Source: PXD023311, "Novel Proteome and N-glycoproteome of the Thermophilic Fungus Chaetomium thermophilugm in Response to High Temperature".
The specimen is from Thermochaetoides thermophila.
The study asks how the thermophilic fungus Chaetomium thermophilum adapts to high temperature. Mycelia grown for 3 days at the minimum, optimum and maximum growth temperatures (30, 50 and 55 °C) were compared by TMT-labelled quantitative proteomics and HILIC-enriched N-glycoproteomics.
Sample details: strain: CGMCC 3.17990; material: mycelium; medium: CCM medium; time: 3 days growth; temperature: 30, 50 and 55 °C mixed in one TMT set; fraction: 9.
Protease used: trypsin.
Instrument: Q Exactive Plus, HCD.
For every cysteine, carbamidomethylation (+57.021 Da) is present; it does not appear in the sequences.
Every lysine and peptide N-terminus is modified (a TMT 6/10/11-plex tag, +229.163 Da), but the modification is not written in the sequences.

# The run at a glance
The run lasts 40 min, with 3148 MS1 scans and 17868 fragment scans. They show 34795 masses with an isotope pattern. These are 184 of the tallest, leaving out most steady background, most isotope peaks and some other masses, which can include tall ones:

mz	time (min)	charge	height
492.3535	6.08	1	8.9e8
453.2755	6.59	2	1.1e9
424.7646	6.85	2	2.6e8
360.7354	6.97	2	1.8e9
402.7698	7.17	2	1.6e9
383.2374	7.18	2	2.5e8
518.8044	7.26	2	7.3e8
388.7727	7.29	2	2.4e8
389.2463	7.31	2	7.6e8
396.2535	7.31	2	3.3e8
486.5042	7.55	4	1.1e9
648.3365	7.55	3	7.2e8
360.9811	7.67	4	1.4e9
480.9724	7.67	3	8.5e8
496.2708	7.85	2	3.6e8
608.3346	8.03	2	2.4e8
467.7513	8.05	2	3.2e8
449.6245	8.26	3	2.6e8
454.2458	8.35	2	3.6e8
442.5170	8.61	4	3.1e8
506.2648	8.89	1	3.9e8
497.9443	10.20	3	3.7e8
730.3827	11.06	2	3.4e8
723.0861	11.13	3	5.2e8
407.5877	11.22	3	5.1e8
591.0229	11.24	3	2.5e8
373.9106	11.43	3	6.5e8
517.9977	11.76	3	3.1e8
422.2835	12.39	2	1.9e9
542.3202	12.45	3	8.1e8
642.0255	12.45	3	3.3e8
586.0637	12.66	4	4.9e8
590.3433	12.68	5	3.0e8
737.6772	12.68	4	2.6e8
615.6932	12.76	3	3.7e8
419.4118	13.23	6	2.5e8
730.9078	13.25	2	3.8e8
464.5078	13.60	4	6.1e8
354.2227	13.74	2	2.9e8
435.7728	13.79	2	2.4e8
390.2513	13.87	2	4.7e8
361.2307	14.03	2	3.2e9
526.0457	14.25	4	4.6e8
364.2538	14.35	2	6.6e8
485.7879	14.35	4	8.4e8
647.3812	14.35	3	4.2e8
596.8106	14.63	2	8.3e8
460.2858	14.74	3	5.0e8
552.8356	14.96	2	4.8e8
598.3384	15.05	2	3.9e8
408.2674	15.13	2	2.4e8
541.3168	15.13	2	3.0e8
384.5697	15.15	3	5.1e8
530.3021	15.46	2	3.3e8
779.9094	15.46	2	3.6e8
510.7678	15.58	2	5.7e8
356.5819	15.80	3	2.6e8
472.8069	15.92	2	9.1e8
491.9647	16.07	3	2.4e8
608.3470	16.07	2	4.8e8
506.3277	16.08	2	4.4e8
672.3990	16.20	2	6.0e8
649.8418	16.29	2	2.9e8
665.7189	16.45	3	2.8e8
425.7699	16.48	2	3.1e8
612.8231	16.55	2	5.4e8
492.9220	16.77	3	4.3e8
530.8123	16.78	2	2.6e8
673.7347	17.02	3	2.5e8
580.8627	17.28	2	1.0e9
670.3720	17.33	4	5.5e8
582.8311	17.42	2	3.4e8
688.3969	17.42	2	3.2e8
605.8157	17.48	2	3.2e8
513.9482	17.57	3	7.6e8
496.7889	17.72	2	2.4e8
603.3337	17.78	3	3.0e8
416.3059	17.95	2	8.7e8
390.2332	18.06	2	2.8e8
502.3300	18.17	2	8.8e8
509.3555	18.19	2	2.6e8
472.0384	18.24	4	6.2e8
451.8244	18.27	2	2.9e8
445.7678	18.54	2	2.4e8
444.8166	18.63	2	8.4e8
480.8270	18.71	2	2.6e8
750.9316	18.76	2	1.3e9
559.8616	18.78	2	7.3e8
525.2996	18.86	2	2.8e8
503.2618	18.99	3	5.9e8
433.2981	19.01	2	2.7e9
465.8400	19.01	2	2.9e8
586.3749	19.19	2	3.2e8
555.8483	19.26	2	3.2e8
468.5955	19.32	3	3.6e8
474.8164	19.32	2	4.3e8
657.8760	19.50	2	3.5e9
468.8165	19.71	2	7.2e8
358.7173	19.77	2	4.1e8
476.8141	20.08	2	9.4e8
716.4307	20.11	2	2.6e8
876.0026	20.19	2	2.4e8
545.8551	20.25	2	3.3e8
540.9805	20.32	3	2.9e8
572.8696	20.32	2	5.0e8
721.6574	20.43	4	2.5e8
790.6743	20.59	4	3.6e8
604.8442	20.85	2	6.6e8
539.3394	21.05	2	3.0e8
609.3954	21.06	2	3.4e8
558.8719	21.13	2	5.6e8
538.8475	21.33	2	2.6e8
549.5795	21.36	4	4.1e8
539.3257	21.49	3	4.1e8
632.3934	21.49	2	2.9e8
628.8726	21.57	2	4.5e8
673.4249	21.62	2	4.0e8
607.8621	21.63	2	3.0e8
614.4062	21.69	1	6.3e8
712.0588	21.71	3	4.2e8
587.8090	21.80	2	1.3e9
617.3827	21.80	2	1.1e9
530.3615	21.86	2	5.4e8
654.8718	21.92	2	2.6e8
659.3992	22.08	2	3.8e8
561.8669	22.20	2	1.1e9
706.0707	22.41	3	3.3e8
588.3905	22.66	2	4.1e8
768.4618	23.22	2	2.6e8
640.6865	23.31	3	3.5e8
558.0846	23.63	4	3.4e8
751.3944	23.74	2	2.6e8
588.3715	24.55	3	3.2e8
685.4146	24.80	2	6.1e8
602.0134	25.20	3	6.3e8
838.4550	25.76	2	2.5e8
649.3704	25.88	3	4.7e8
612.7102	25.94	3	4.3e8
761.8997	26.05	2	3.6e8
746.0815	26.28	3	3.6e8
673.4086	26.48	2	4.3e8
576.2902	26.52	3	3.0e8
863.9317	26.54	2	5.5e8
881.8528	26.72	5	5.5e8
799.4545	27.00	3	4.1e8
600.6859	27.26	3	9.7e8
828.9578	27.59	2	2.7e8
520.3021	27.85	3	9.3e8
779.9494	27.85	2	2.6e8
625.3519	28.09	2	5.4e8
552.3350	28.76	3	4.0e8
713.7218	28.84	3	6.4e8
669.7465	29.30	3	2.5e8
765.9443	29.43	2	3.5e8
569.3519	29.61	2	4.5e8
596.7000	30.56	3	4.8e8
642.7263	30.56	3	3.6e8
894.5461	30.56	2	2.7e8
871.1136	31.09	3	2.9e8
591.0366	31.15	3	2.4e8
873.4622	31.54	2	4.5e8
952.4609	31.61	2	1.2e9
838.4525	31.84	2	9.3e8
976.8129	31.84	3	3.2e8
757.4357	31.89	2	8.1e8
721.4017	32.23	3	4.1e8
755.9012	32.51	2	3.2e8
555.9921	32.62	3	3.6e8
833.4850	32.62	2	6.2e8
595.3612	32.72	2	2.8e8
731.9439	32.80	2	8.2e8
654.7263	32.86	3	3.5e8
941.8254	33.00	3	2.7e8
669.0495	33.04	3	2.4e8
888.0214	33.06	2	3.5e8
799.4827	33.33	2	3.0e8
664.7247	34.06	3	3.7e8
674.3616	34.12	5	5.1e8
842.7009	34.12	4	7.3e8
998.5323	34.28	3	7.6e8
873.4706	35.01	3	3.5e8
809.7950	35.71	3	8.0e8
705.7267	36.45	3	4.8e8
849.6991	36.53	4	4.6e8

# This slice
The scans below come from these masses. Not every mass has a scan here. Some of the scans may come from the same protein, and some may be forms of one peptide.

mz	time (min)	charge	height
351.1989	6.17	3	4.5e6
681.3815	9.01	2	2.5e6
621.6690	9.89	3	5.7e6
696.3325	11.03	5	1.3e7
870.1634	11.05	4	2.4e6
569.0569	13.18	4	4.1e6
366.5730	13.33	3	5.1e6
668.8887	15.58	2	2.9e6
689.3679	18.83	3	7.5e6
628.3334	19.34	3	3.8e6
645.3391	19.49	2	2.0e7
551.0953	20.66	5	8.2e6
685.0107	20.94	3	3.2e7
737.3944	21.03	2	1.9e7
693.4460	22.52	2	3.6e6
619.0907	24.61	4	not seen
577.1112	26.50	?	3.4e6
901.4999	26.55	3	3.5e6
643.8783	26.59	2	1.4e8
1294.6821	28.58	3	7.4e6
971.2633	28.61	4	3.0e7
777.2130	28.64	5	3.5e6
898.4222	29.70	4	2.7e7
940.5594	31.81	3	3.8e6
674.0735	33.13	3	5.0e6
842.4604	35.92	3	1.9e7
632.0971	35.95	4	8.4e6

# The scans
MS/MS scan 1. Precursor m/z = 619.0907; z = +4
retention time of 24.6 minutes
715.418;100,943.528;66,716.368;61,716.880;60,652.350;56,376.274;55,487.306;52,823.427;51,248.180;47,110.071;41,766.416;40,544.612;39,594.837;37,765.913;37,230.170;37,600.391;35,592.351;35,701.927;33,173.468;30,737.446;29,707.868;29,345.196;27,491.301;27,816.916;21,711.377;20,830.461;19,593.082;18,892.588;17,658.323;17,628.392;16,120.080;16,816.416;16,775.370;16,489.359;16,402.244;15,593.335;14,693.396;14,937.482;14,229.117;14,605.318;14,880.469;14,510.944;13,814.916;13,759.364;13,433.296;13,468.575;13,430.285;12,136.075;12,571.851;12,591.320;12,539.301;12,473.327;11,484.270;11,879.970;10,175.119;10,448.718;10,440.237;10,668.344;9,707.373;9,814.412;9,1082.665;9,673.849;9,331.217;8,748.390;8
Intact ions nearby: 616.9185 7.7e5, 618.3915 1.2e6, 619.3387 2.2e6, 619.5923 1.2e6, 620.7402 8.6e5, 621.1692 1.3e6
ID: TVGIDLDVQDYKEHAVGR, probability 0.99
From: 2-isopropylmalate synthase (CTHT_0012270, G0S142, Chaetomium thermophilum)
Peak annotations:
175.119,y1 +R
402.244,y4 +AVG
539.301,y5 +H
668.344,y6 +E
594.837,y8++ +YK
652.350,y9++ +D
765.913,y11++ +VQ
510.944,y11+++
823.427,y12++ +D
879.970,y13++ +L
937.482,y14++ +D
331.217,b1 +T
430.285,b2 +V
487.306,b3 +G
600.391,b4 +I
715.418,b5 +D
943.528,b7 +LD
707.373,y10-H2O++
707.868,y10-NH3++
814.916,y12-NH3++
229.117,internal ID
110.071,immonium H
136.075,immonium Y
230.170,whole tag
766.416,y11++ isotope
880.469,y13++ isotope

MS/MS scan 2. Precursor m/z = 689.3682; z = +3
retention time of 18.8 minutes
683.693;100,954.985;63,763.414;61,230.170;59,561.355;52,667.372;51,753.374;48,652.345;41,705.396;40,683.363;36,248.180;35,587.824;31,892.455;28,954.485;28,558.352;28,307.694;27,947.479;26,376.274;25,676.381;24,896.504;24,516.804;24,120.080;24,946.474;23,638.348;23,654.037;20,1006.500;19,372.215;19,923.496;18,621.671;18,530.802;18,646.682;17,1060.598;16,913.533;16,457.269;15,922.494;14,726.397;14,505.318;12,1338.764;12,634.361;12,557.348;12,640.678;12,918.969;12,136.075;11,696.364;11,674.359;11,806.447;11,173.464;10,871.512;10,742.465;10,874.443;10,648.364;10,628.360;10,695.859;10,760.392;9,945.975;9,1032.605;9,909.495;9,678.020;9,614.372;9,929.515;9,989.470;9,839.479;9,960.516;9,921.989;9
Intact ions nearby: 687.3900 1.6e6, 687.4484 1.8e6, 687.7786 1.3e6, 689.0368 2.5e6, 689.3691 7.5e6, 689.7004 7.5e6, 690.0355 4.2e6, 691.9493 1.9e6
ID: IRDELGFNESDKGQ, probability 0.99
From: Early meiotic induction protein 1 (CTHT_0007440, G0RYP7, Chaetomium thermophilum)
Peak annotations:
561.355,y3 +KGQ
676.381,y4 +D
763.414,y5 +S
892.455,y6 +E
1006.500,y7 +N
307.694,b3++ +IRD
372.215,b4++ +E
913.533,b6 +LG
457.269,b6++
1060.598,b7 +F
530.802,b7++
587.824,b8++ +N
652.345,b9++ +E
695.859,b10++ +S
753.374,b11++ +D
960.516,b13++ +KG
874.443,y6-H2O
989.470,y7-NH3
726.397,b4-NH3
839.479,b5-NH3
896.504,b6-NH3
923.496,b12-NH3++
1032.605,a7
683.363,p-H2O+++
683.693,p-NH3+++
120.080,immonium F
230.170,whole tag
696.364,b10++ isotope

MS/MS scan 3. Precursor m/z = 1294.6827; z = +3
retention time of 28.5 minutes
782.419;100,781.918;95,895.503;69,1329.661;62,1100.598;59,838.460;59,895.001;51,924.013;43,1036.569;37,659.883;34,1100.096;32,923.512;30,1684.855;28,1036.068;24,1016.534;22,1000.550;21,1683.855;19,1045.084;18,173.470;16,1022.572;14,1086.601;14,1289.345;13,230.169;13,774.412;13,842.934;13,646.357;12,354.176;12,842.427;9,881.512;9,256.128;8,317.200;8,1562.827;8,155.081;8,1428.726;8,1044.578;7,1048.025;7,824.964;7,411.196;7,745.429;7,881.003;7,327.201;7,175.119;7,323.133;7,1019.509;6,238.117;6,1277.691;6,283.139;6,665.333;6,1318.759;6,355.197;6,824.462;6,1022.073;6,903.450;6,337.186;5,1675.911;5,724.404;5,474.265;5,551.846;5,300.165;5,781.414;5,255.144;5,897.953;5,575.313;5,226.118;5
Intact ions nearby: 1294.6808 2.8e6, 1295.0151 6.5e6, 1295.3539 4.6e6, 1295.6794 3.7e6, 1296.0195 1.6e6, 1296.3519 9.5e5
ID: SLSEVKTDEDLIGPGAQPGTVPTDLEQATGLER, probability 0.99
From: Cytochrome c oxidase subunit 4, mitochondrial (CTHT_0072400, G0SFW7, Chaetomium thermophilum)
Peak annotations:
175.119,y1 +R
474.265,y4 +GLE
575.313,y5 +T
774.412,y7 +QA
903.450,y8 +E
1016.534,y9 +L
1329.661,y12 +PTD
665.333,y12++
1428.726,y13 +V
1683.855,y16 +PGT
842.427,y16++
317.200,b1 +S
646.357,b4 +LSE
745.429,b5 +V
551.846,b6++ +K
1318.759,b8 +TD
659.883,b8++
724.404,b9++ +E
1562.827,b10 +D
781.918,b10++
1675.911,b11 +L
838.460,b11++
895.001,b12++ +I
923.512,b13++ +G
1000.550,b15++ +PG
1036.068,b16++ +A
1100.096,b17++ +Q
897.953,y17-NH3++
155.081,internal GP
226.118,internal QP
238.117,internal PGT-H2O
256.128,internal PGT
283.139,internal QPG
354.176,internal PGAQ
355.197,internal PGTV
230.169,whole tag
782.419,b10++ isotope
842.934,y16++ isotope
895.503,b12++ isotope
924.013,b13++ isotope
1036.569,b16++ isotope
1100.598,b17++ isotope
1684.855,y16 isotope

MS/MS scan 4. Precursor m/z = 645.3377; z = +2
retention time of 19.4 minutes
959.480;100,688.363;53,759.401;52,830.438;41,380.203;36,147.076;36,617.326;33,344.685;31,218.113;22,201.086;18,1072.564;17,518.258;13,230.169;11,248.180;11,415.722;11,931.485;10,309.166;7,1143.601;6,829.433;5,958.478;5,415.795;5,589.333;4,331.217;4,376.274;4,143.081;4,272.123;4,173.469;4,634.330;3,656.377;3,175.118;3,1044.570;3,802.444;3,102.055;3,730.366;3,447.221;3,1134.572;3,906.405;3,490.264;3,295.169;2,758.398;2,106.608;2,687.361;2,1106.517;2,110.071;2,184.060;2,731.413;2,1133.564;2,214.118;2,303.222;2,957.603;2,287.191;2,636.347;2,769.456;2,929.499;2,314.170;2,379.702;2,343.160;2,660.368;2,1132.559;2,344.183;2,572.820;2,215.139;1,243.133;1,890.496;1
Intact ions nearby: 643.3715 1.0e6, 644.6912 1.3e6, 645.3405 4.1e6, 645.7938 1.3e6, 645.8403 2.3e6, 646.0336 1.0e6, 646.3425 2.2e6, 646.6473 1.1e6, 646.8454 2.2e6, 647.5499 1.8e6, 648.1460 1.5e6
ID: GCAVAAAELAQ, probability 0.99
From: 2-isopropylmalate synthase (CTHT_0012270, G0S142, Chaetomium thermophilum)
Peak annotations:
147.076,y1 +Q
218.113,y2 +A
287.191,b1 +G
447.221,b2 +C
518.258,b3 +A
617.326,b4 +V
688.363,b5 +A
759.401,b6 +A
830.438,b7 +A
959.480,b8 +E
1072.564,b9 +L
1143.601,b10 +A
201.086,y2-NH3
314.170,y3-NH3
490.264,a3
589.333,a4
660.368,a5
802.444,a7
931.485,a8
1044.570,a9
143.081,internal AA
214.118,internal AAA
215.139,internal EL-CO
243.133,internal EL
272.123,internal AAE
343.160,internal AAAE
102.055,immonium E
230.169,whole tag

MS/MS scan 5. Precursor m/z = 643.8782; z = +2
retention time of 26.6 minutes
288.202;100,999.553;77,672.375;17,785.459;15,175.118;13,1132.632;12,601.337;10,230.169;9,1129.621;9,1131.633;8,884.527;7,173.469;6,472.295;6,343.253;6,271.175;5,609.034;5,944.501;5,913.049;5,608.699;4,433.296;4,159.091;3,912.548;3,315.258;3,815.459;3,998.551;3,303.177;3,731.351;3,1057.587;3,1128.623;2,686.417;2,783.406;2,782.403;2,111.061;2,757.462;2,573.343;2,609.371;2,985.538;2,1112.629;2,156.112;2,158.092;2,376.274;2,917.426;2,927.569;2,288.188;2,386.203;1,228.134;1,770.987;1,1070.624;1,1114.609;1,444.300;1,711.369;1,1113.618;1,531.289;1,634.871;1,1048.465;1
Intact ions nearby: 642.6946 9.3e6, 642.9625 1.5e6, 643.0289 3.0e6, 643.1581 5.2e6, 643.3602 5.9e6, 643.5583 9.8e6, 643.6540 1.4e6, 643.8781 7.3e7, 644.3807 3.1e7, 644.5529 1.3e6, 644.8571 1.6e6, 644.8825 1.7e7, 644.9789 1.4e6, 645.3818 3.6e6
ID: LEEAIVDIR, probability 0.99
From: Eukaryotic translation initiation factor 2 subunit alpha (CTHT_0032740, G0S597, Chaetomium thermophilum)
Peak annotations:
175.118,y1 +R
288.202,y2 +I
686.417,y6
815.459,y7 +E
944.501,y8 +E
343.253,b1 +L
472.295,b2 +E
601.337,b3 +E
672.375,b4 +A
785.459,b5 +I
884.527,b6 +V
999.553,b7 +D
1112.629,b8 +I
158.092,y1-NH3
271.175,y2-NH3
386.203,y3-NH3
315.258,a1
444.300,a2
573.343,a3
757.462,a5
634.871,p-H2O++
230.169,whole tag

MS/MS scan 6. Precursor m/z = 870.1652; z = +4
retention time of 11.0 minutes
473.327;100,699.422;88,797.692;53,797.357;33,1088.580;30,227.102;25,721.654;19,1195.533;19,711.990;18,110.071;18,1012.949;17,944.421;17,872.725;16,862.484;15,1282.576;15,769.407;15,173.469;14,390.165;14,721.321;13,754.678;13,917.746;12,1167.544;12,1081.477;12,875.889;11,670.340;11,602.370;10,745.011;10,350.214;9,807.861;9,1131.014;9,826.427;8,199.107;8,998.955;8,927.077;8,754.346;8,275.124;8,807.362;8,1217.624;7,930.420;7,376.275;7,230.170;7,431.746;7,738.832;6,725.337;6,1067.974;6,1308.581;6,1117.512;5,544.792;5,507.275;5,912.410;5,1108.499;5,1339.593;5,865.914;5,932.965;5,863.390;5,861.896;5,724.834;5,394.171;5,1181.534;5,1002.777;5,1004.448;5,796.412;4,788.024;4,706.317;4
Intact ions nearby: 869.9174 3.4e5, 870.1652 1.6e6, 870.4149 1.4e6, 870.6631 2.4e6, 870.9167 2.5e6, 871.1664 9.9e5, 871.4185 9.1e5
ID: YNYVGPEDDGHHHHHHVEPEYPEPK, probability 0.99
From: Cytochrome c oxidase subunit 4, mitochondrial (CTHT_0072400, G0SFW7, Chaetomium thermophilum)
Peak annotations:
376.275,y1 +K
473.327,y2 +P
602.370,y3 +E
699.422,y4 +P
350.214,y4++
862.484,y5 +Y
431.746,y5++
1088.580,y7 +PE
544.792,y7++
1217.624,y8 +E
932.965,y13++
507.275,b2 +YN
670.340,b3 +Y
769.407,b4 +V
826.427,b5 +G
1167.544,b8 +PED
1282.576,b9 +D
1339.593,b10 +G
738.832,b11++ +H
807.362,b12++ +H
875.889,b13++ +H
944.421,b14++ +H
1012.949,b15++ +H
1081.477,b16++ +H
721.321,b16+++
1131.014,b17++ +V
754.346,b17+++
1195.533,b18++ +E
797.357,b18+++
1308.581,b20++ +PE
872.725,b20+++
927.077,b21+++ +Y
865.914,p-NH3++++
199.107,internal PE-CO
227.102,internal PE
275.124,internal HH
390.165,internal PEY
110.071,immonium H
230.170,whole tag
721.654,b16+++ isotope
754.678,b17+++ isotope
797.692,b18+++ isotope
807.861,b12++ isotope

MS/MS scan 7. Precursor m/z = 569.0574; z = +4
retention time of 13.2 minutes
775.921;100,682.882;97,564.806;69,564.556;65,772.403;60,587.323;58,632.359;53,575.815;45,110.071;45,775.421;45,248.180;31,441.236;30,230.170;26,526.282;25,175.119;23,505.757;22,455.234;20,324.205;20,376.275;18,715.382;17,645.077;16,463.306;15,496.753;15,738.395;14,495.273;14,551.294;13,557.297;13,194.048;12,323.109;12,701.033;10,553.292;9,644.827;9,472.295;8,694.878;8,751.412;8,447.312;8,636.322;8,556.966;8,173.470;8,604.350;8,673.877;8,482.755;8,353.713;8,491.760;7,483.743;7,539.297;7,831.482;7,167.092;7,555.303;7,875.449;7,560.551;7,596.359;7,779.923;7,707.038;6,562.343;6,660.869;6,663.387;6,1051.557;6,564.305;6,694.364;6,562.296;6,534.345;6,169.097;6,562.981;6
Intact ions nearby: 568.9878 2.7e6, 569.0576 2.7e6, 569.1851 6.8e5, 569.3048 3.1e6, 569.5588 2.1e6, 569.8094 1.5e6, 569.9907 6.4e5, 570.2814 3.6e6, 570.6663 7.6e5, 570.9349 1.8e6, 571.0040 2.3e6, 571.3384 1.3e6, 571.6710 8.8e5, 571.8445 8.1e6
ID: LEDQGHTLVTTSDKDR, probability 0.99
From: Formate dehydrogenase (FDH, G0SGU4, Chaetomium thermophilum)
Peak annotations:
175.119,y1 +R
324.205,y3++ +KD
1051.557,y7
526.282,y7++
575.815,y8++ +V
632.359,y9++ +L
682.882,y10++ +T
751.412,y11++ +H
779.923,y12++ +G
472.295,b2 +LE
587.323,b3 +D
715.382,b4 +Q
772.403,b5 +G
455.234,b6++ +H
505.757,b7++ +T
562.296,b8++ +L
673.877,y10-H2O++
496.753,b7-H2O++
553.292,b8-H2O++
564.556,p-H2O++++
564.806,p-NH3++++
110.071,immonium H
230.170,whole tag

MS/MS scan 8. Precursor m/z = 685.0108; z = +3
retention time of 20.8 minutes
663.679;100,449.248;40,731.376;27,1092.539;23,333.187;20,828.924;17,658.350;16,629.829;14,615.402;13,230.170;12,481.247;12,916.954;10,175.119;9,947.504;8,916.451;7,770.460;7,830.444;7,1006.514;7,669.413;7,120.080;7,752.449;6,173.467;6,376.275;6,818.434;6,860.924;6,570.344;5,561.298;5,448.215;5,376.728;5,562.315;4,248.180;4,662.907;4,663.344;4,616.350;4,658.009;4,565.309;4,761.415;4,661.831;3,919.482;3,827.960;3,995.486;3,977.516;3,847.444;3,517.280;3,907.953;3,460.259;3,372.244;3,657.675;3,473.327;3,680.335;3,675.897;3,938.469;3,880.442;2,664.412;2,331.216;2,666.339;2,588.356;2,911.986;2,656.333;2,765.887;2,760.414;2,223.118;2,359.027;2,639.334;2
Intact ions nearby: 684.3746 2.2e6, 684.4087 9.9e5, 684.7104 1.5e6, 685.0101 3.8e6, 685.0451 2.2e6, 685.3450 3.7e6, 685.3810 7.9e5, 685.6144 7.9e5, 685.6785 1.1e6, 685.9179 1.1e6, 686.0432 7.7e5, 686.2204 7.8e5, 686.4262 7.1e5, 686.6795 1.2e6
ID: TEGVDVFDM(ox)RPLDASR, probability 0.99
From: Cytochrome c oxidase subunit 4, mitochondrial (CTHT_0072400, G0SFW7, Chaetomium thermophilum)
Peak annotations:
175.119,y1 +R
333.187,y3 +AS
448.215,y4 +D
561.298,y5 +L
658.350,y6 +P
481.247,y8++ +M(ox)R
661.831,y11++ +VFD
331.216,b1 +T
460.259,b2 +E
517.280,b3 +G
616.350,b4 +V
731.376,b5 +D
830.444,b6 +V
977.516,b7 +F
1092.539,b8 +D
860.924,b13++
449.248,y8-CH4SO++
629.829,y11-CH4SO++
588.356,a4
663.679,p-CH4SO+++
120.080,immonium F
230.170,whole tag

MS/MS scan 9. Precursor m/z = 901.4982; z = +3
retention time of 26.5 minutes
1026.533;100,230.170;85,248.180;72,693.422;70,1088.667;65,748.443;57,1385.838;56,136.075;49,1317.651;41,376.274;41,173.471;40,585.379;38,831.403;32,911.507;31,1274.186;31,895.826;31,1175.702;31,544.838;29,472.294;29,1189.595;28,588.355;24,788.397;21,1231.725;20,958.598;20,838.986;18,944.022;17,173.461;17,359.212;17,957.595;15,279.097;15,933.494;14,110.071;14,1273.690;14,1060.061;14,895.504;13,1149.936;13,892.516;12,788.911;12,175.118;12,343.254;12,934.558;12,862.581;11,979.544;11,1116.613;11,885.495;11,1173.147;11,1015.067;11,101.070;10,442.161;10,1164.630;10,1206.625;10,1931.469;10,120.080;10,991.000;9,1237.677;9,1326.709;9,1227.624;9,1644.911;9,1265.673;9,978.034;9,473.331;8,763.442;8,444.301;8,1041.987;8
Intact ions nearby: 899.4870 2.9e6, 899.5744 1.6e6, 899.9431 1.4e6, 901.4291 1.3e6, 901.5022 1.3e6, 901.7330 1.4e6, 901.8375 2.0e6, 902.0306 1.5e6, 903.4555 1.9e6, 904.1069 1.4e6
ID: ELLYYDYQPLSPEKEK, probability 0.99
From: Formate dehydrogenase (FDH, G0SGU4, Chaetomium thermophilum)
Peak annotations:
376.274,y1 +K
862.581,y3 +KE
1088.667,y5 +PE
544.838,y5++
1175.702,y6 +S
588.355,y6++
1385.838,y8 +PL
693.422,y8++
838.986,y10++ +YQ
978.034,y12++ +YD
359.212,b1 +E
472.294,b2 +L
585.379,b3 +L
748.443,b4 +Y
911.507,b5 +Y
1026.533,b6 +D
1189.595,b7 +Y
1317.651,b8 +Q
444.301,a2
895.504,p-H2O+++
895.826,p-NH3+++
279.097,internal YD
442.161,internal YYD
101.070,immonium Q
136.075,immonium Y
230.170,whole tag

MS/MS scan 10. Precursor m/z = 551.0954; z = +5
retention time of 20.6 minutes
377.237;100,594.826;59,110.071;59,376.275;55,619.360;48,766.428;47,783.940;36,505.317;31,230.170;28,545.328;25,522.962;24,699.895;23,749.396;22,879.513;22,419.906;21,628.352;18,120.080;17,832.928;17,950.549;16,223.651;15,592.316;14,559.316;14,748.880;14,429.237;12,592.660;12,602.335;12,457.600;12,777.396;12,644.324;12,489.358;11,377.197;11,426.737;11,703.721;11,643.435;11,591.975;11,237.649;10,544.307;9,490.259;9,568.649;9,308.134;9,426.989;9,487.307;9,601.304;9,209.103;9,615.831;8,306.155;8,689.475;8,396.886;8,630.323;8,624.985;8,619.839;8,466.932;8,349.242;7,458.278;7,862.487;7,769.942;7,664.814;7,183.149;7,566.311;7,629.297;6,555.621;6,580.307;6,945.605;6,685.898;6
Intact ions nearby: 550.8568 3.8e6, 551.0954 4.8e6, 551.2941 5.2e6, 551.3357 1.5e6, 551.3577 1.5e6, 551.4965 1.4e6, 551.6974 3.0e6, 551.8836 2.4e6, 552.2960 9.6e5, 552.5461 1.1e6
ID: none found

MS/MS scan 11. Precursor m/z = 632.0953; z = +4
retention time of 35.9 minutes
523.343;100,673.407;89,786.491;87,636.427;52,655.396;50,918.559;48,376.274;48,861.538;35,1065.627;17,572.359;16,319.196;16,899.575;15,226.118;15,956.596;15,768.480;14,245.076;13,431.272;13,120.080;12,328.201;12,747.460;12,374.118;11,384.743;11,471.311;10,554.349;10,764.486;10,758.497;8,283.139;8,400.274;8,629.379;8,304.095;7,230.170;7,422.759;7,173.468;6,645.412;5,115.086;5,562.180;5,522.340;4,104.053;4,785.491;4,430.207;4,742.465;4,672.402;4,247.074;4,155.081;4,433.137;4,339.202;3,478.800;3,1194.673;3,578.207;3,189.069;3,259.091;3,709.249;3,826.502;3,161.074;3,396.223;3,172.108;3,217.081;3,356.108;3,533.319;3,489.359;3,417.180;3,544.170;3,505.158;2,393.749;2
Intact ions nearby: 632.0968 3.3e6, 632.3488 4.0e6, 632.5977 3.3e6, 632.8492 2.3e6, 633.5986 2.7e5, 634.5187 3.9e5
ID: GIATTLIGMDEEFGPQLFK, probability 0.99
From: Proteasome alpha-type subunits domain-containing protein (CTHT_0063920, G0SEJ0, Chaetomium thermophilum)
Peak annotations:
376.274,y1 +K
523.343,y2 +F
636.427,y3 +L
764.486,y4 +Q
861.538,y5 +P
431.272,y5++
918.559,y6 +G
1065.627,y7 +F
533.319,y7++
1194.673,y8 +E
400.274,b2 +GI
471.311,b3 +A
572.359,b4 +T
673.407,b5 +T
786.491,b6 +L
899.575,b7 +I
956.596,b8 +G
747.460,y4-NH3
422.759,y5-NH3++
554.349,b4-H2O
655.396,b5-H2O
768.480,b6-H2O
645.412,a5
758.497,a6
155.081,internal GP
161.074,internal GM-CO
189.069,internal GM
217.081,internal DE-CO
226.118,internal PQ
245.076,internal DE
247.074,internal MD
259.091,internal EE
283.139,internal GPQ
304.095,internal GMD
339.202,internal PQL
356.108,internal DEE-H2O
374.118,internal DEE
396.223,internal GPQL
417.180,internal IGMD
430.207,internal FGPQ
433.137,internal GMDE
505.158,internal MDEE
104.053,immonium M
120.080,immonium F
230.170,whole tag

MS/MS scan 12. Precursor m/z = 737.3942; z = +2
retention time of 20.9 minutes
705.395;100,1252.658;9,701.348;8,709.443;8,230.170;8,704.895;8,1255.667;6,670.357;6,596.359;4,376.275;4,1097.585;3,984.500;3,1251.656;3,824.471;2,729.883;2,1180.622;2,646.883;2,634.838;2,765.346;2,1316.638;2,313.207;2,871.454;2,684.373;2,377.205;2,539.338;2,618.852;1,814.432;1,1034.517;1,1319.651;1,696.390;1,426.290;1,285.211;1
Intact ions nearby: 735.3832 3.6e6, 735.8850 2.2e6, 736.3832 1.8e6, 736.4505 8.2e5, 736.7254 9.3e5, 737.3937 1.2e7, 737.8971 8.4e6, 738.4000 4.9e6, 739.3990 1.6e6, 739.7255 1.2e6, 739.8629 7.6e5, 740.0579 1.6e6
ID: M(ox)LCDLGYK, probability 0.90
From: 2-isopropylmalate synthase (CTHT_0012270, G0S142, Chaetomium thermophilum)
Peak annotations:
376.275,y1 +K
539.338,y2 +Y
596.359,y3 +G
709.443,y4 +L
824.471,y5 +D
984.500,y6 +C
1097.585,y7 +L
377.205,b1 +M(ox)
765.346,b4 +LCD
426.290,b2-CH4SO
701.348,b4-CH4SO
814.432,b5-CH4SO
871.454,b6-CH4SO
1034.517,b7-CH4SO
705.395,p-CH4SO++
230.170,whole tag

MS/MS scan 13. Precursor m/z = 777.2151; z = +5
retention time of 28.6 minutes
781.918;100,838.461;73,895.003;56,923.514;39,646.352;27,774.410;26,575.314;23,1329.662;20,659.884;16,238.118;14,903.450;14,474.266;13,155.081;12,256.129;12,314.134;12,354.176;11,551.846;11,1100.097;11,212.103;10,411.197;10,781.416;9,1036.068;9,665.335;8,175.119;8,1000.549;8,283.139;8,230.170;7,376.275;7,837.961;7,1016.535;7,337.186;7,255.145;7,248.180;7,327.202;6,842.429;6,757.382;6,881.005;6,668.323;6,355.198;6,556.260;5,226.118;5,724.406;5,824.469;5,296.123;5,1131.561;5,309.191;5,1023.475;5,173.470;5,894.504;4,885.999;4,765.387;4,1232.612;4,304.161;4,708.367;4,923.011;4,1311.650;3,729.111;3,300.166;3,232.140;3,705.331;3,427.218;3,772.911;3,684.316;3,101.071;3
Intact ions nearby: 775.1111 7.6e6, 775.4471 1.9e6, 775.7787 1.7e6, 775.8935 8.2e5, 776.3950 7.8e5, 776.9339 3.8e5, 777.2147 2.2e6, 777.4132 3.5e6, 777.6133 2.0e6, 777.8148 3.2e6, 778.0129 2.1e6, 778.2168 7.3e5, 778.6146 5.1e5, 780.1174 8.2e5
Same neutral mass as scan 3, in a different charge state and at about the same time. Shared peaks include scan 3's y4, y5, y7, y8, y9, y12, y12++ and y16++.
ID: SLSEVKTDEDLIGPGAQPGTVPTDLEQATGLER, probability 0.99
From: Cytochrome c oxidase subunit 4, mitochondrial (CTHT_0072400, G0SFW7, Chaetomium thermophilum)
Peak annotations:
175.119,y1 +R
304.161,y2 +E
474.266,y4 +GL
575.314,y5 +T
774.410,y7 +QA
903.450,y8 +E
1016.535,y9 +L
1131.561,y10 +D
1232.612,y11 +T
1329.662,y12 +P
665.335,y12++
765.387,y14++ +TV
842.429,y16++ +PG
551.846,b6++
659.884,b8++ +TD
724.406,b9++ +E
781.918,b10++ +D
838.461,b11++ +L
895.003,b12++ +I
923.514,b13++ +G
1000.549,b15++ +PG
1036.068,b16++ +A
1100.097,b17++ +Q
757.382,y7-NH3
1311.650,y12-H2O
772.911,b10-H2O++
885.999,b12-H2O++
155.081,internal GP
212.103,internal GPG
226.118,internal QP
238.118,internal PGT-H2O
256.129,internal PGT
283.139,internal QPG
296.123,internal PTD-H2O
314.134,internal PTD
354.176,internal PGAQ
355.198,internal PGTV
427.218,internal PTDL
556.260,internal PTDLE
684.316,internal PTDLEQ
101.071,immonium Q
230.170,whole tag

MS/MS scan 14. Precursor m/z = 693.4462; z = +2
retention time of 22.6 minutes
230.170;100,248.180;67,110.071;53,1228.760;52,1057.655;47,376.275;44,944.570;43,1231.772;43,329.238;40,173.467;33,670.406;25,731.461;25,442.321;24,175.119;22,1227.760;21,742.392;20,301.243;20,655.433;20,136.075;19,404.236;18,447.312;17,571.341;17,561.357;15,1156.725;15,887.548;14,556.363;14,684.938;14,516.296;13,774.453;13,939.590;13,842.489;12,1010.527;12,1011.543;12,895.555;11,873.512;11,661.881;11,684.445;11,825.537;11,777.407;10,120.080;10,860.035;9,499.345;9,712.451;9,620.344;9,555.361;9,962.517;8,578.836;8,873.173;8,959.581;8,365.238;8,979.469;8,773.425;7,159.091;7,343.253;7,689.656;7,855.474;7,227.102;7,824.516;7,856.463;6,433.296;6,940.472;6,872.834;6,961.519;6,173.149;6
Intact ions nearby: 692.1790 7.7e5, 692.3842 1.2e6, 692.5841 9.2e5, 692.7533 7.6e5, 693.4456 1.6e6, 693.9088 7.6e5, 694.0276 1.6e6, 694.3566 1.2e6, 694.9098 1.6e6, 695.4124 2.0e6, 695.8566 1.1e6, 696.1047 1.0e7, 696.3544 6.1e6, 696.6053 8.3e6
ID: VLGGVGLNAK, probability 0.99
From: Complex subunit mu-like protein (CTHT_0045100, G0S9A2, Chaetomium thermophilum)
Peak annotations:
376.275,y1 +K
447.312,y2 +A
561.357,y3 +N
731.461,y5 +GL
887.548,y7 +GV
944.570,y8 +G
1057.655,y9 +L
329.238,b1 +V
442.321,b2 +L
499.345,b3 +G
556.363,b4 +G
655.433,b5 +V
712.451,b6 +G
825.537,b7 +L
301.243,a1
684.445,p-H2O++
684.938,p-NH3++
230.170,whole tag

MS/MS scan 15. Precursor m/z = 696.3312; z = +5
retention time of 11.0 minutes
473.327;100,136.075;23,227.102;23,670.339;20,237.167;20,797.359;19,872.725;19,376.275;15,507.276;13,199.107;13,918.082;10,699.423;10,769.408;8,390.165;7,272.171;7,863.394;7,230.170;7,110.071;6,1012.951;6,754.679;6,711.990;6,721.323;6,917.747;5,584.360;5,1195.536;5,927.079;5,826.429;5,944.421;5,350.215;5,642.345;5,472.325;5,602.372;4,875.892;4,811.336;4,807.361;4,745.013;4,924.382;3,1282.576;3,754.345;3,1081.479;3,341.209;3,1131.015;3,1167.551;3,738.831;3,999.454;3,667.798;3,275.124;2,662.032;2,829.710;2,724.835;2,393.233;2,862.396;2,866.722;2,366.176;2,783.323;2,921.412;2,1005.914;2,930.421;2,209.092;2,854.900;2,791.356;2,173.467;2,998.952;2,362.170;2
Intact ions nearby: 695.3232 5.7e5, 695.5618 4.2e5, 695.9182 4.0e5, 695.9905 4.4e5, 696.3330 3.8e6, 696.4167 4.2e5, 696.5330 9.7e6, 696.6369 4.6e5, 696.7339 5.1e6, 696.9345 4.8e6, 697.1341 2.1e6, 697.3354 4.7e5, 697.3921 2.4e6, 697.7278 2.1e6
Same neutral mass as scan 6, at another charge and at about the same time. Recurring here: that scan's b18+++, b20+++, b21+++, y1, y2, y3, y4 and y4++.
ID: YNYVGPEDDGHHHHHHVEPEYPEPK, probability 0.99
From: Cytochrome c oxidase subunit 4, mitochondrial (CTHT_0072400, G0SFW7, Chaetomium thermophilum)
Peak annotations:
376.275,y1 +K
473.327,y2 +P
237.167,y2++
602.372,y3 +E
699.423,y4 +P
350.215,y4++
393.233,b1 +Y
507.276,b2 +N
670.339,b3 +Y
769.408,b4 +V
826.429,b5 +G
1167.551,b8 +PED
1282.576,b9 +D
738.831,b11++ +GH
807.361,b12++ +H
875.892,b13++ +H
944.421,b14++ +H
1012.951,b15++ +H
1081.479,b16++ +H
721.323,b16+++
1131.015,b17++ +V
754.345,b17+++
1195.536,b18++ +E
797.359,b18+++
829.710,b19+++ +P
872.725,b20+++ +E
927.079,b21+++ +Y
584.360,y3-H2O
341.209,y4-H2O++
642.345,a3
199.107,internal PE-CO
209.092,internal PE-H2O
227.102,internal PE
275.124,internal HH
366.176,internal HVE
390.165,internal PEY
110.071,immonium H
136.075,immonium Y
230.170,whole tag
754.679,b17+++ isotope

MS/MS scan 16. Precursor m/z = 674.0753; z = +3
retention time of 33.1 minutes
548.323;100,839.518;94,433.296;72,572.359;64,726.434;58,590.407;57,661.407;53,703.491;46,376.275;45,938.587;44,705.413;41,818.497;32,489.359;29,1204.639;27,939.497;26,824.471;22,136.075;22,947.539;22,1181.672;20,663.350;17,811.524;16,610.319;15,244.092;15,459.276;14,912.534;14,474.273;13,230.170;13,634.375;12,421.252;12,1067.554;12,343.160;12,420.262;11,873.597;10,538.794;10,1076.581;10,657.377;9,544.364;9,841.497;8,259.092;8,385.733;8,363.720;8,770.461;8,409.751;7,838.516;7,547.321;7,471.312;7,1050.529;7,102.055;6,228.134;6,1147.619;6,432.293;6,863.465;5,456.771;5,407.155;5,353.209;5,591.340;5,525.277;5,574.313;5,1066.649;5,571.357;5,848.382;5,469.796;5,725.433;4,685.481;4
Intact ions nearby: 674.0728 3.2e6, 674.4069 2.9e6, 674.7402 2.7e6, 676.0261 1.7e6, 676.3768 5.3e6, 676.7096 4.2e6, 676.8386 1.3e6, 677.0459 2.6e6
ID: QIYALEEAGIITLK, probability 0.99
From: Mediator of RNA polymerase II transcription subunit 11 (MED11, G0SH09, Chaetomium thermophilum)
Peak annotations:
376.275,y1 +K
489.359,y2 +L
590.407,y3 +T
703.491,y4 +I
873.597,y6 +GI
471.312,b2 +QI
634.375,b3 +Y
705.413,b4 +A
818.497,b5 +L
947.539,b6 +E
1076.581,b7 +E
1147.619,b8 +A
1204.639,b9 +G
685.481,y4-H2O
102.055,immonium E
136.075,immonium Y
230.170,whole tag

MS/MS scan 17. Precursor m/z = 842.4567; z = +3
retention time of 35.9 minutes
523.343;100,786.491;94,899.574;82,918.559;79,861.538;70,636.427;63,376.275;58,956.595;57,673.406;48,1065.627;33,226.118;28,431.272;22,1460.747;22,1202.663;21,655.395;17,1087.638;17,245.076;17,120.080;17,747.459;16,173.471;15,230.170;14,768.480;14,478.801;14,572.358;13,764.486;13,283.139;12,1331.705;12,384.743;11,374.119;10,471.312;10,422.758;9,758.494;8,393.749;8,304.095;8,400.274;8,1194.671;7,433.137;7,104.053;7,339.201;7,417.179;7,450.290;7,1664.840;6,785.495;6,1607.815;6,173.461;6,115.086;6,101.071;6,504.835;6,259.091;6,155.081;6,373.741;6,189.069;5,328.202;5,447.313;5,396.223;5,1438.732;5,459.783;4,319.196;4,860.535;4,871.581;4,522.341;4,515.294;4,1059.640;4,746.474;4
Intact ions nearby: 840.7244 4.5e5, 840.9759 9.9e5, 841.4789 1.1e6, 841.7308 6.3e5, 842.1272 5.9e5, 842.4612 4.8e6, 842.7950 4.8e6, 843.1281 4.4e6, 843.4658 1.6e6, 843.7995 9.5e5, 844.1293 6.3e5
The same neutral mass as scan 11, at another charge and at about the same time. Recurring here: that scan's y2, y3, y4, y5, y5++, y6, y7 and y8.
ID: GIATTLIGMDEEFGPQLFK, probability 0.99
From: Proteasome alpha-type subunits domain-containing protein (CTHT_0063920, G0SEJ0, Chaetomium thermophilum)
Peak annotations:
376.275,y1 +K
523.343,y2 +F
636.427,y3 +L
764.486,y4 +Q
861.538,y5 +P
431.272,y5++
918.559,y6 +G
459.783,y6++
1065.627,y7 +F
1194.671,y8 +E
1438.732,y10 +DE
400.274,b2 +GI
471.312,b3 +A
572.358,b4 +T
673.406,b5 +T
786.491,b6 +L
899.574,b7 +I
956.595,b8 +G
1087.638,b9 +M
1202.663,b10 +D
1331.705,b11 +E
1460.747,b12 +E
1607.815,b13 +F
1664.840,b14 +G
746.474,y4-H2O
747.459,y4-NH3
422.758,y5-NH3++
655.395,b5-H2O
768.480,b6-H2O
758.494,a6
871.581,a7
1059.640,a9
155.081,internal GP
189.069,internal GM
226.118,internal PQ
245.076,internal DE
259.091,internal EE
283.139,internal GPQ
304.095,internal GMD
339.201,internal PQL
374.119,internal DEE
396.223,internal GPQL
417.179,internal IGMD
433.137,internal GMDE
101.071,immonium Q
104.053,immonium M
120.080,immonium F
230.170,whole tag

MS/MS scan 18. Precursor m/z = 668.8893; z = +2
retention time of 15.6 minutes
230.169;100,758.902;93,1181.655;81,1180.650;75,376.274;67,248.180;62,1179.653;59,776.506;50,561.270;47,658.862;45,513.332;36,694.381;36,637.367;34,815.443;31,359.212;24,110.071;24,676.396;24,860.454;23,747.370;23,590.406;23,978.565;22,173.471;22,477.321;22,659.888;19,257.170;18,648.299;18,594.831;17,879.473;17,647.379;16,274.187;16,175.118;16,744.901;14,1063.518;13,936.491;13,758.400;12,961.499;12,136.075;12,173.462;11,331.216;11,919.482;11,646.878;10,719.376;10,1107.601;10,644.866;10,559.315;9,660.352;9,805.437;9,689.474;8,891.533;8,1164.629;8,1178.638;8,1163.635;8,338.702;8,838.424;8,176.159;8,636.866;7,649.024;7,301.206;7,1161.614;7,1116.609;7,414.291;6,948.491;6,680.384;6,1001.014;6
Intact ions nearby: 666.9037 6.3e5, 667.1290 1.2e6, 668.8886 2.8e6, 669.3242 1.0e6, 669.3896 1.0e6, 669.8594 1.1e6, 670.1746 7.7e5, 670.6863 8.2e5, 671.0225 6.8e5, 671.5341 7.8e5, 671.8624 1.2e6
ID: ESDSVLTK, probability 0.99
From: GYF domain-containing protein (CTHT_0006180, G0RYC3, Chaetomium thermophilum)
Peak annotations:
376.274,y1 +K
477.321,y2 +T
590.406,y3 +L
689.474,y4 +V
776.506,y5 +S
891.533,y6 +D
978.565,y7 +S
359.212,b1 +E
561.270,b3 +SD
648.299,b4 +S
747.370,b5 +V
860.454,b6 +L
961.499,b7 +T
331.216,a1
719.376,a5
659.888,p-H2O++
230.169,whole tag

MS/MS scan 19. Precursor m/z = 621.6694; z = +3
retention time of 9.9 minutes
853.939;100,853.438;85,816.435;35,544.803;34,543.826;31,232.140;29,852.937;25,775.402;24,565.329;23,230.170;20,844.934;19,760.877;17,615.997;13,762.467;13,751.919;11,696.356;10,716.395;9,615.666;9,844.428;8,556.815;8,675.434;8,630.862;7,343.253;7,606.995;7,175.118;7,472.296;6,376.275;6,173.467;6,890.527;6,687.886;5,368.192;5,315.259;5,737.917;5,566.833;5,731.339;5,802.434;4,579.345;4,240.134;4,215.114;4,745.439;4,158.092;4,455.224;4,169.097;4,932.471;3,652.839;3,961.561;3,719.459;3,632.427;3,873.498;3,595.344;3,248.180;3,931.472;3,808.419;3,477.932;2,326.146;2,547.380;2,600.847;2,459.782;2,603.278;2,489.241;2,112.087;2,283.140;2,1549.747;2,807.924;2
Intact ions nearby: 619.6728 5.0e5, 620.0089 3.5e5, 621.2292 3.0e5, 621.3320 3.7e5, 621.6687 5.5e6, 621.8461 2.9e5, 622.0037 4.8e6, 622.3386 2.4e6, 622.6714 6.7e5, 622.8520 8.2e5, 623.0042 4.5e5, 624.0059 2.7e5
ID: IESTDKGANGAEGR, probability 0.99
From: Putative heat shock protein (CTHT_0042100, G0SAF6, Chaetomium thermophilum)
Peak annotations:
175.118,y1 +R
232.140,y2 +G
489.241,y5 +GAE
603.278,y6 +N
731.339,y8 +GA
544.803,y9++ +K
652.839,y11++ +TD
696.356,y12++ +S
760.877,y13++ +E
343.253,b1 +I
472.296,b2 +E
775.402,b5 +STD
566.833,b6++ +K
595.344,b7++ +G
630.862,b8++ +A
687.886,b9++ +N
716.395,b10++ +G
751.919,b11++ +A
816.435,b12++ +E
158.092,y1-NH3
215.114,y2-NH3
807.924,b12-NH3++
315.259,a1
615.666,p-H2O+++
615.997,p-NH3+++
112.087,immonium R-NH3
230.170,whole tag
808.419,b12-NH3++ isotope

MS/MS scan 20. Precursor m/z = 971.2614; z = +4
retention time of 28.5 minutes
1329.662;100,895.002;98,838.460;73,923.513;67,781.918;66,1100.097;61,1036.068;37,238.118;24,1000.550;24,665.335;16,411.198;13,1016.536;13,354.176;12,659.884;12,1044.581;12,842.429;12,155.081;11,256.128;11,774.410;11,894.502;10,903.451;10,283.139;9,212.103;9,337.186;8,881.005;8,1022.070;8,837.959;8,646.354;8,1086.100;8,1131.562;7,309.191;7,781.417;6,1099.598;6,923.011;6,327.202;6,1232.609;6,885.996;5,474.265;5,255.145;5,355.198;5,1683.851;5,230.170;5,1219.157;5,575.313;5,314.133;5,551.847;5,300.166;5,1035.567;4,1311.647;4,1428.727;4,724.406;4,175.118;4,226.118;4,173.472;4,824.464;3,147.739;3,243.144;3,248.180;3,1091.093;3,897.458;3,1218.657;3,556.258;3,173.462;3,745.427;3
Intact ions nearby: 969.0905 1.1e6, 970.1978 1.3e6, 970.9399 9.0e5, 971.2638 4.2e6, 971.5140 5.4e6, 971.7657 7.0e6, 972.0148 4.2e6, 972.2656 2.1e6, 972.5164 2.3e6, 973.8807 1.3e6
Same neutral mass as scan 3, at another charge and at about the same time. Shared peaks include that scan's y7, y8, y9, y12, y12++, y13, y16 and y16++.
ID: SLSEVKTDEDLIGPGAQPGTVPTDLEQATGLER, probability 0.99
From: Cytochrome c oxidase subunit 4, mitochondrial (CTHT_0072400, G0SFW7, Chaetomium thermophilum)
Peak annotations:
175.118,y1 +R
474.265,y4 +GLE
575.313,y5 +T
774.410,y7 +QA
903.451,y8 +E
1016.536,y9 +L
1131.562,y10 +D
1232.609,y11 +T
1329.662,y12 +P
665.335,y12++
1428.727,y13 +V
1683.851,y16 +PGT
842.429,y16++
646.354,b4
745.427,b5 +V
551.847,b6++ +K
659.884,b8++ +TD
724.406,b9++ +E
781.918,b10++ +D
838.460,b11++ +L
895.002,b12++ +I
923.513,b13++ +G
1000.550,b15++ +PG
1036.068,b16++ +A
1100.097,b17++ +Q
1311.647,y12-H2O
897.458,y17-H2O++
885.996,b12-H2O++
1091.093,b17-H2O++
1218.657,b20-H2O++
155.081,internal GP
212.103,internal GPG
226.118,internal QP
238.118,internal PGT-H2O
256.128,internal PGT
283.139,internal QPG
314.133,internal PTD
354.176,internal PGAQ
355.198,internal PGTV
556.258,internal PTDLE
230.170,whole tag
1219.157,b20-H2O++ isotope

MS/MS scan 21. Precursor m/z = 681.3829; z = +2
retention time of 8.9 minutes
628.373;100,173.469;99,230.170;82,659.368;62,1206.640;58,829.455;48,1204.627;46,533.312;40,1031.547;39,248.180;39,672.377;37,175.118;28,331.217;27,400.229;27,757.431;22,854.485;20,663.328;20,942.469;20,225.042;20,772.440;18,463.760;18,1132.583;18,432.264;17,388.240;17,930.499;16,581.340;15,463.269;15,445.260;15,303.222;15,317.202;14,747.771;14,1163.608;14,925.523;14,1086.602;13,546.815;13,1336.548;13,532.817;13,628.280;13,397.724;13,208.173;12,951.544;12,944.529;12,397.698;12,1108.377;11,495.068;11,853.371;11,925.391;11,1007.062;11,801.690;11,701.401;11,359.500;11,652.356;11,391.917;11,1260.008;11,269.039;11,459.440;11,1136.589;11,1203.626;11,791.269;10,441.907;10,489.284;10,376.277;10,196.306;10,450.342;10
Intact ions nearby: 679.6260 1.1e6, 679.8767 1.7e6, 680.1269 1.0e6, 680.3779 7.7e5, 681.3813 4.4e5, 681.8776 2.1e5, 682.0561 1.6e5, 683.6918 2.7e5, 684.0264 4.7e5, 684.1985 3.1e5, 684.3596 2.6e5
ID: TTTPAATAAATR, probability 0.98
From: Splicing factor Cactin (CTHT_0074270, G0SI28, Chaetomium thermophilum)
Peak annotations:
175.118,y1 +R
489.284,y5
829.455,y9
930.499,y10 +T
1031.547,y11 +T
331.217,b1 +T
432.264,b2 +T
533.312,b3 +T
701.401,b5 +PA
772.440,b6 +A
944.529,b8 +TA
1086.602,b10 +AA
400.229,y4-H2O
303.222,a1
672.377,p-H2O++
230.170,whole tag

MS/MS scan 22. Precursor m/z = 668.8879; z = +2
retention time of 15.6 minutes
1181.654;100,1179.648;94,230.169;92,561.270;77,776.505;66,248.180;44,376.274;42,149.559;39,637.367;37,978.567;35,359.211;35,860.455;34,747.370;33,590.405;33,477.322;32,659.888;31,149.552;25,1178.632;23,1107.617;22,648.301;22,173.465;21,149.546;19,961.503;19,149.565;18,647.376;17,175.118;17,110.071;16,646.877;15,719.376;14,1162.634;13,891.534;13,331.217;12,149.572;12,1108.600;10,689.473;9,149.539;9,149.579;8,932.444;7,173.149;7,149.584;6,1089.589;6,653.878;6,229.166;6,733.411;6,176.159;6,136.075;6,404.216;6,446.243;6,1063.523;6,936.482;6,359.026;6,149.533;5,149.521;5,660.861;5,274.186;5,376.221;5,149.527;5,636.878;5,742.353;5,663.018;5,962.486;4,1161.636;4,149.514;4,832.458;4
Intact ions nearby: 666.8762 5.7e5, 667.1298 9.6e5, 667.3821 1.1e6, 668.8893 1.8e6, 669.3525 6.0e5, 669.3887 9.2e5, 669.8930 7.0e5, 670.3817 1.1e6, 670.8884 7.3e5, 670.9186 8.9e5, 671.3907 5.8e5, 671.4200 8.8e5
Same precursor as scan 18 and at about the same time. The peaks in common include scan 18's b7, y1, y2, y3, y4, y5, y6 and y7.
ID: ESDSVLTK, probability 0.99
From: GYF domain-containing protein (CTHT_0006180, G0RYC3, Chaetomium thermophilum)
Peak annotations:
376.274,y1 +K
477.322,y2 +T
590.405,y3 +L
689.473,y4 +V
776.505,y5 +S
891.534,y6 +D
978.567,y7 +S
359.211,b1 +E
446.243,b2 +S
561.270,b3 +D
648.301,b4 +S
747.370,b5 +V
860.455,b6 +L
961.503,b7 +T
331.217,a1
719.376,a5
832.458,a6
659.888,p-H2O++
230.169,whole tag

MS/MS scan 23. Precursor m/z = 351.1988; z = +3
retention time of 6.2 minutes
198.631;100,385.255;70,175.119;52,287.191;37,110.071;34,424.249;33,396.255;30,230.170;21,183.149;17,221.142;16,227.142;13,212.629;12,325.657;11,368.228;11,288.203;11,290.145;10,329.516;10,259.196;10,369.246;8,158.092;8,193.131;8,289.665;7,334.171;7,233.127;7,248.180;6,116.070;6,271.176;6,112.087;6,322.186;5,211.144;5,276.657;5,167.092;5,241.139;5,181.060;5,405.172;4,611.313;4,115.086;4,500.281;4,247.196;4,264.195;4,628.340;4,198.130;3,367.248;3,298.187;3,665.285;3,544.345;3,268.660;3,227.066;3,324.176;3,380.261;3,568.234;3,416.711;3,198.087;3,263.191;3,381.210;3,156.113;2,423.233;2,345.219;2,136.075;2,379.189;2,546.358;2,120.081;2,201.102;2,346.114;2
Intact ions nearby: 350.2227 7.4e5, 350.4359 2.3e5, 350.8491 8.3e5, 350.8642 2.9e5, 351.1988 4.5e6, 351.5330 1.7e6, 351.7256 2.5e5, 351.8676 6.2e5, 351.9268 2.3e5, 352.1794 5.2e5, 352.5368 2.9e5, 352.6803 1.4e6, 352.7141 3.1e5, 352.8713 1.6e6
ID: GHQDPIR, probability 0.99
From: Polyadenylation factor subunit 2 (CTHT_0069460, G0SHB8, Chaetomium thermophilum)
Peak annotations:
175.119,y1 +R
288.203,y2 +I
385.255,y3 +P
193.131,y3++
500.281,y4 +D
628.340,y5 +Q
287.191,b1 +G
424.249,b2 +H
212.629,b2++
276.657,b3++ +Q
334.171,b4++ +D
158.092,y1-NH3
271.176,y2-NH3
368.228,y3-NH3
611.313,y5-NH3
325.657,b4-NH3++
259.196,a1
396.255,a2
183.149,internal PI-CO
211.144,internal PI
110.071,immonium H
112.087,immonium R-NH3
230.170,whole tag

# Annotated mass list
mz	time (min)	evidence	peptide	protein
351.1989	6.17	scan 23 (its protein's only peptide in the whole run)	GHQDPIR	Polyadenylation factor subunit 2 (G0SHB8) (rests on one peptide)
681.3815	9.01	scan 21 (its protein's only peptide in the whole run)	TTTPAATAAATR	Splicing factor Cactin (G0SI28) (rests on one peptide)
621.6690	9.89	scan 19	IESTDKGANGAEGR	Putative heat shock protein (G0SAF6)
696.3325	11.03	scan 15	YNYVGPEDDGHHHHHHVEPEYPEPK	Cytochrome c oxidase subunit 4, mitochondrial (G0SFW7)
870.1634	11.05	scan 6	YNYVGPEDDGHHHHHHVEPEYPEPK	Cytochrome c oxidase subunit 4, mitochondrial (G0SFW7)
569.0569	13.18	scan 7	LEDQGHTLVTTSDKDR	FDH
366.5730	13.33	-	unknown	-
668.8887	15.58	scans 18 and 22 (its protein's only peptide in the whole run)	ESDSVLTK	GYF domain-containing protein (G0RYC3) (rests on one peptide)
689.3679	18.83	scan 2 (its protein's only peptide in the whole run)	IRDELGFNESDKGQ	Early meiotic induction protein 1 (G0RYP7) (rests on one peptide)
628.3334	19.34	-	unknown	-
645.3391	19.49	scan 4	GCAVAAAELAQ	2-isopropylmalate synthase (G0S142)
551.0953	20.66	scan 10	unknown	-
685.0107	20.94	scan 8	TEGVDVFDM(ox)RPLDASR	Cytochrome c oxidase subunit 4, mitochondrial (G0SFW7)
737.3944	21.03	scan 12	M(ox)LCDLGYK	2-isopropylmalate synthase (G0S142)
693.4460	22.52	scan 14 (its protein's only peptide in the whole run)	VLGGVGLNAK	Complex subunit mu-like protein (G0S9A2) (rests on one peptide)
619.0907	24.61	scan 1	TVGIDLDVQDYKEHAVGR	2-isopropylmalate synthase (G0S142)
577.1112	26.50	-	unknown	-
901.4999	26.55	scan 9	ELLYYDYQPLSPEKEK	FDH
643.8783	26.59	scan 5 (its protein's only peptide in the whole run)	LEEAIVDIR	Eukaryotic translation initiation factor 2 subunit alpha (G0S597) (rests on one peptide)
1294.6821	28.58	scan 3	SLSEVKTDEDLIGPGAQPGTVPTDLEQATGLER	Cytochrome c oxidase subunit 4, mitochondrial (G0SFW7)
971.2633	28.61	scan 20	SLSEVKTDEDLIGPGAQPGTVPTDLEQATGLER	Cytochrome c oxidase subunit 4, mitochondrial (G0SFW7)
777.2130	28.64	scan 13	SLSEVKTDEDLIGPGAQPGTVPTDLEQATGLER	Cytochrome c oxidase subunit 4, mitochondrial (G0SFW7)
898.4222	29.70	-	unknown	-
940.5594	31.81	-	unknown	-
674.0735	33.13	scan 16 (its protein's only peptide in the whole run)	QIYALEEAGIITLK	MED11 (rests on one peptide)
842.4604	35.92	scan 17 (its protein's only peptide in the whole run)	GIATTLIGMDEEFGPQLFK	Proteasome alpha-type subunits domain-containing protein (G0SEJ0) (rests on one peptide)
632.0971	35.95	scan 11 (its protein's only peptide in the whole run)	GIATTLIGMDEEFGPQLFK	Proteasome alpha-type subunits domain-containing protein (G0SEJ0) (rests on one peptide)

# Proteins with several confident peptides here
- Scans 1, 4 and 12: 3 peptides of 2-isopropylmalate synthase (CTHT_0012270, G0S142, Chaetomium thermophilum). These scans cover residues 62-69, 256-266 and 516-533 of its 614 residues.
- Scans 3, 6, 8, 13, 15 and 20: 3 peptides of Cytochrome c oxidase subunit 4, mitochondrial (CTHT_0072400, G0SFW7, Chaetomium thermophilum). These scans cover residues 41-73, 80-95 and 149-173 of its 186 residues.
- Scans 7 and 9: 2 peptides of Formate dehydrogenase (FDH, G0SGU4, Chaetomium thermophilum). These scans cover residues 35-50 and 191-206 of its 370 residues.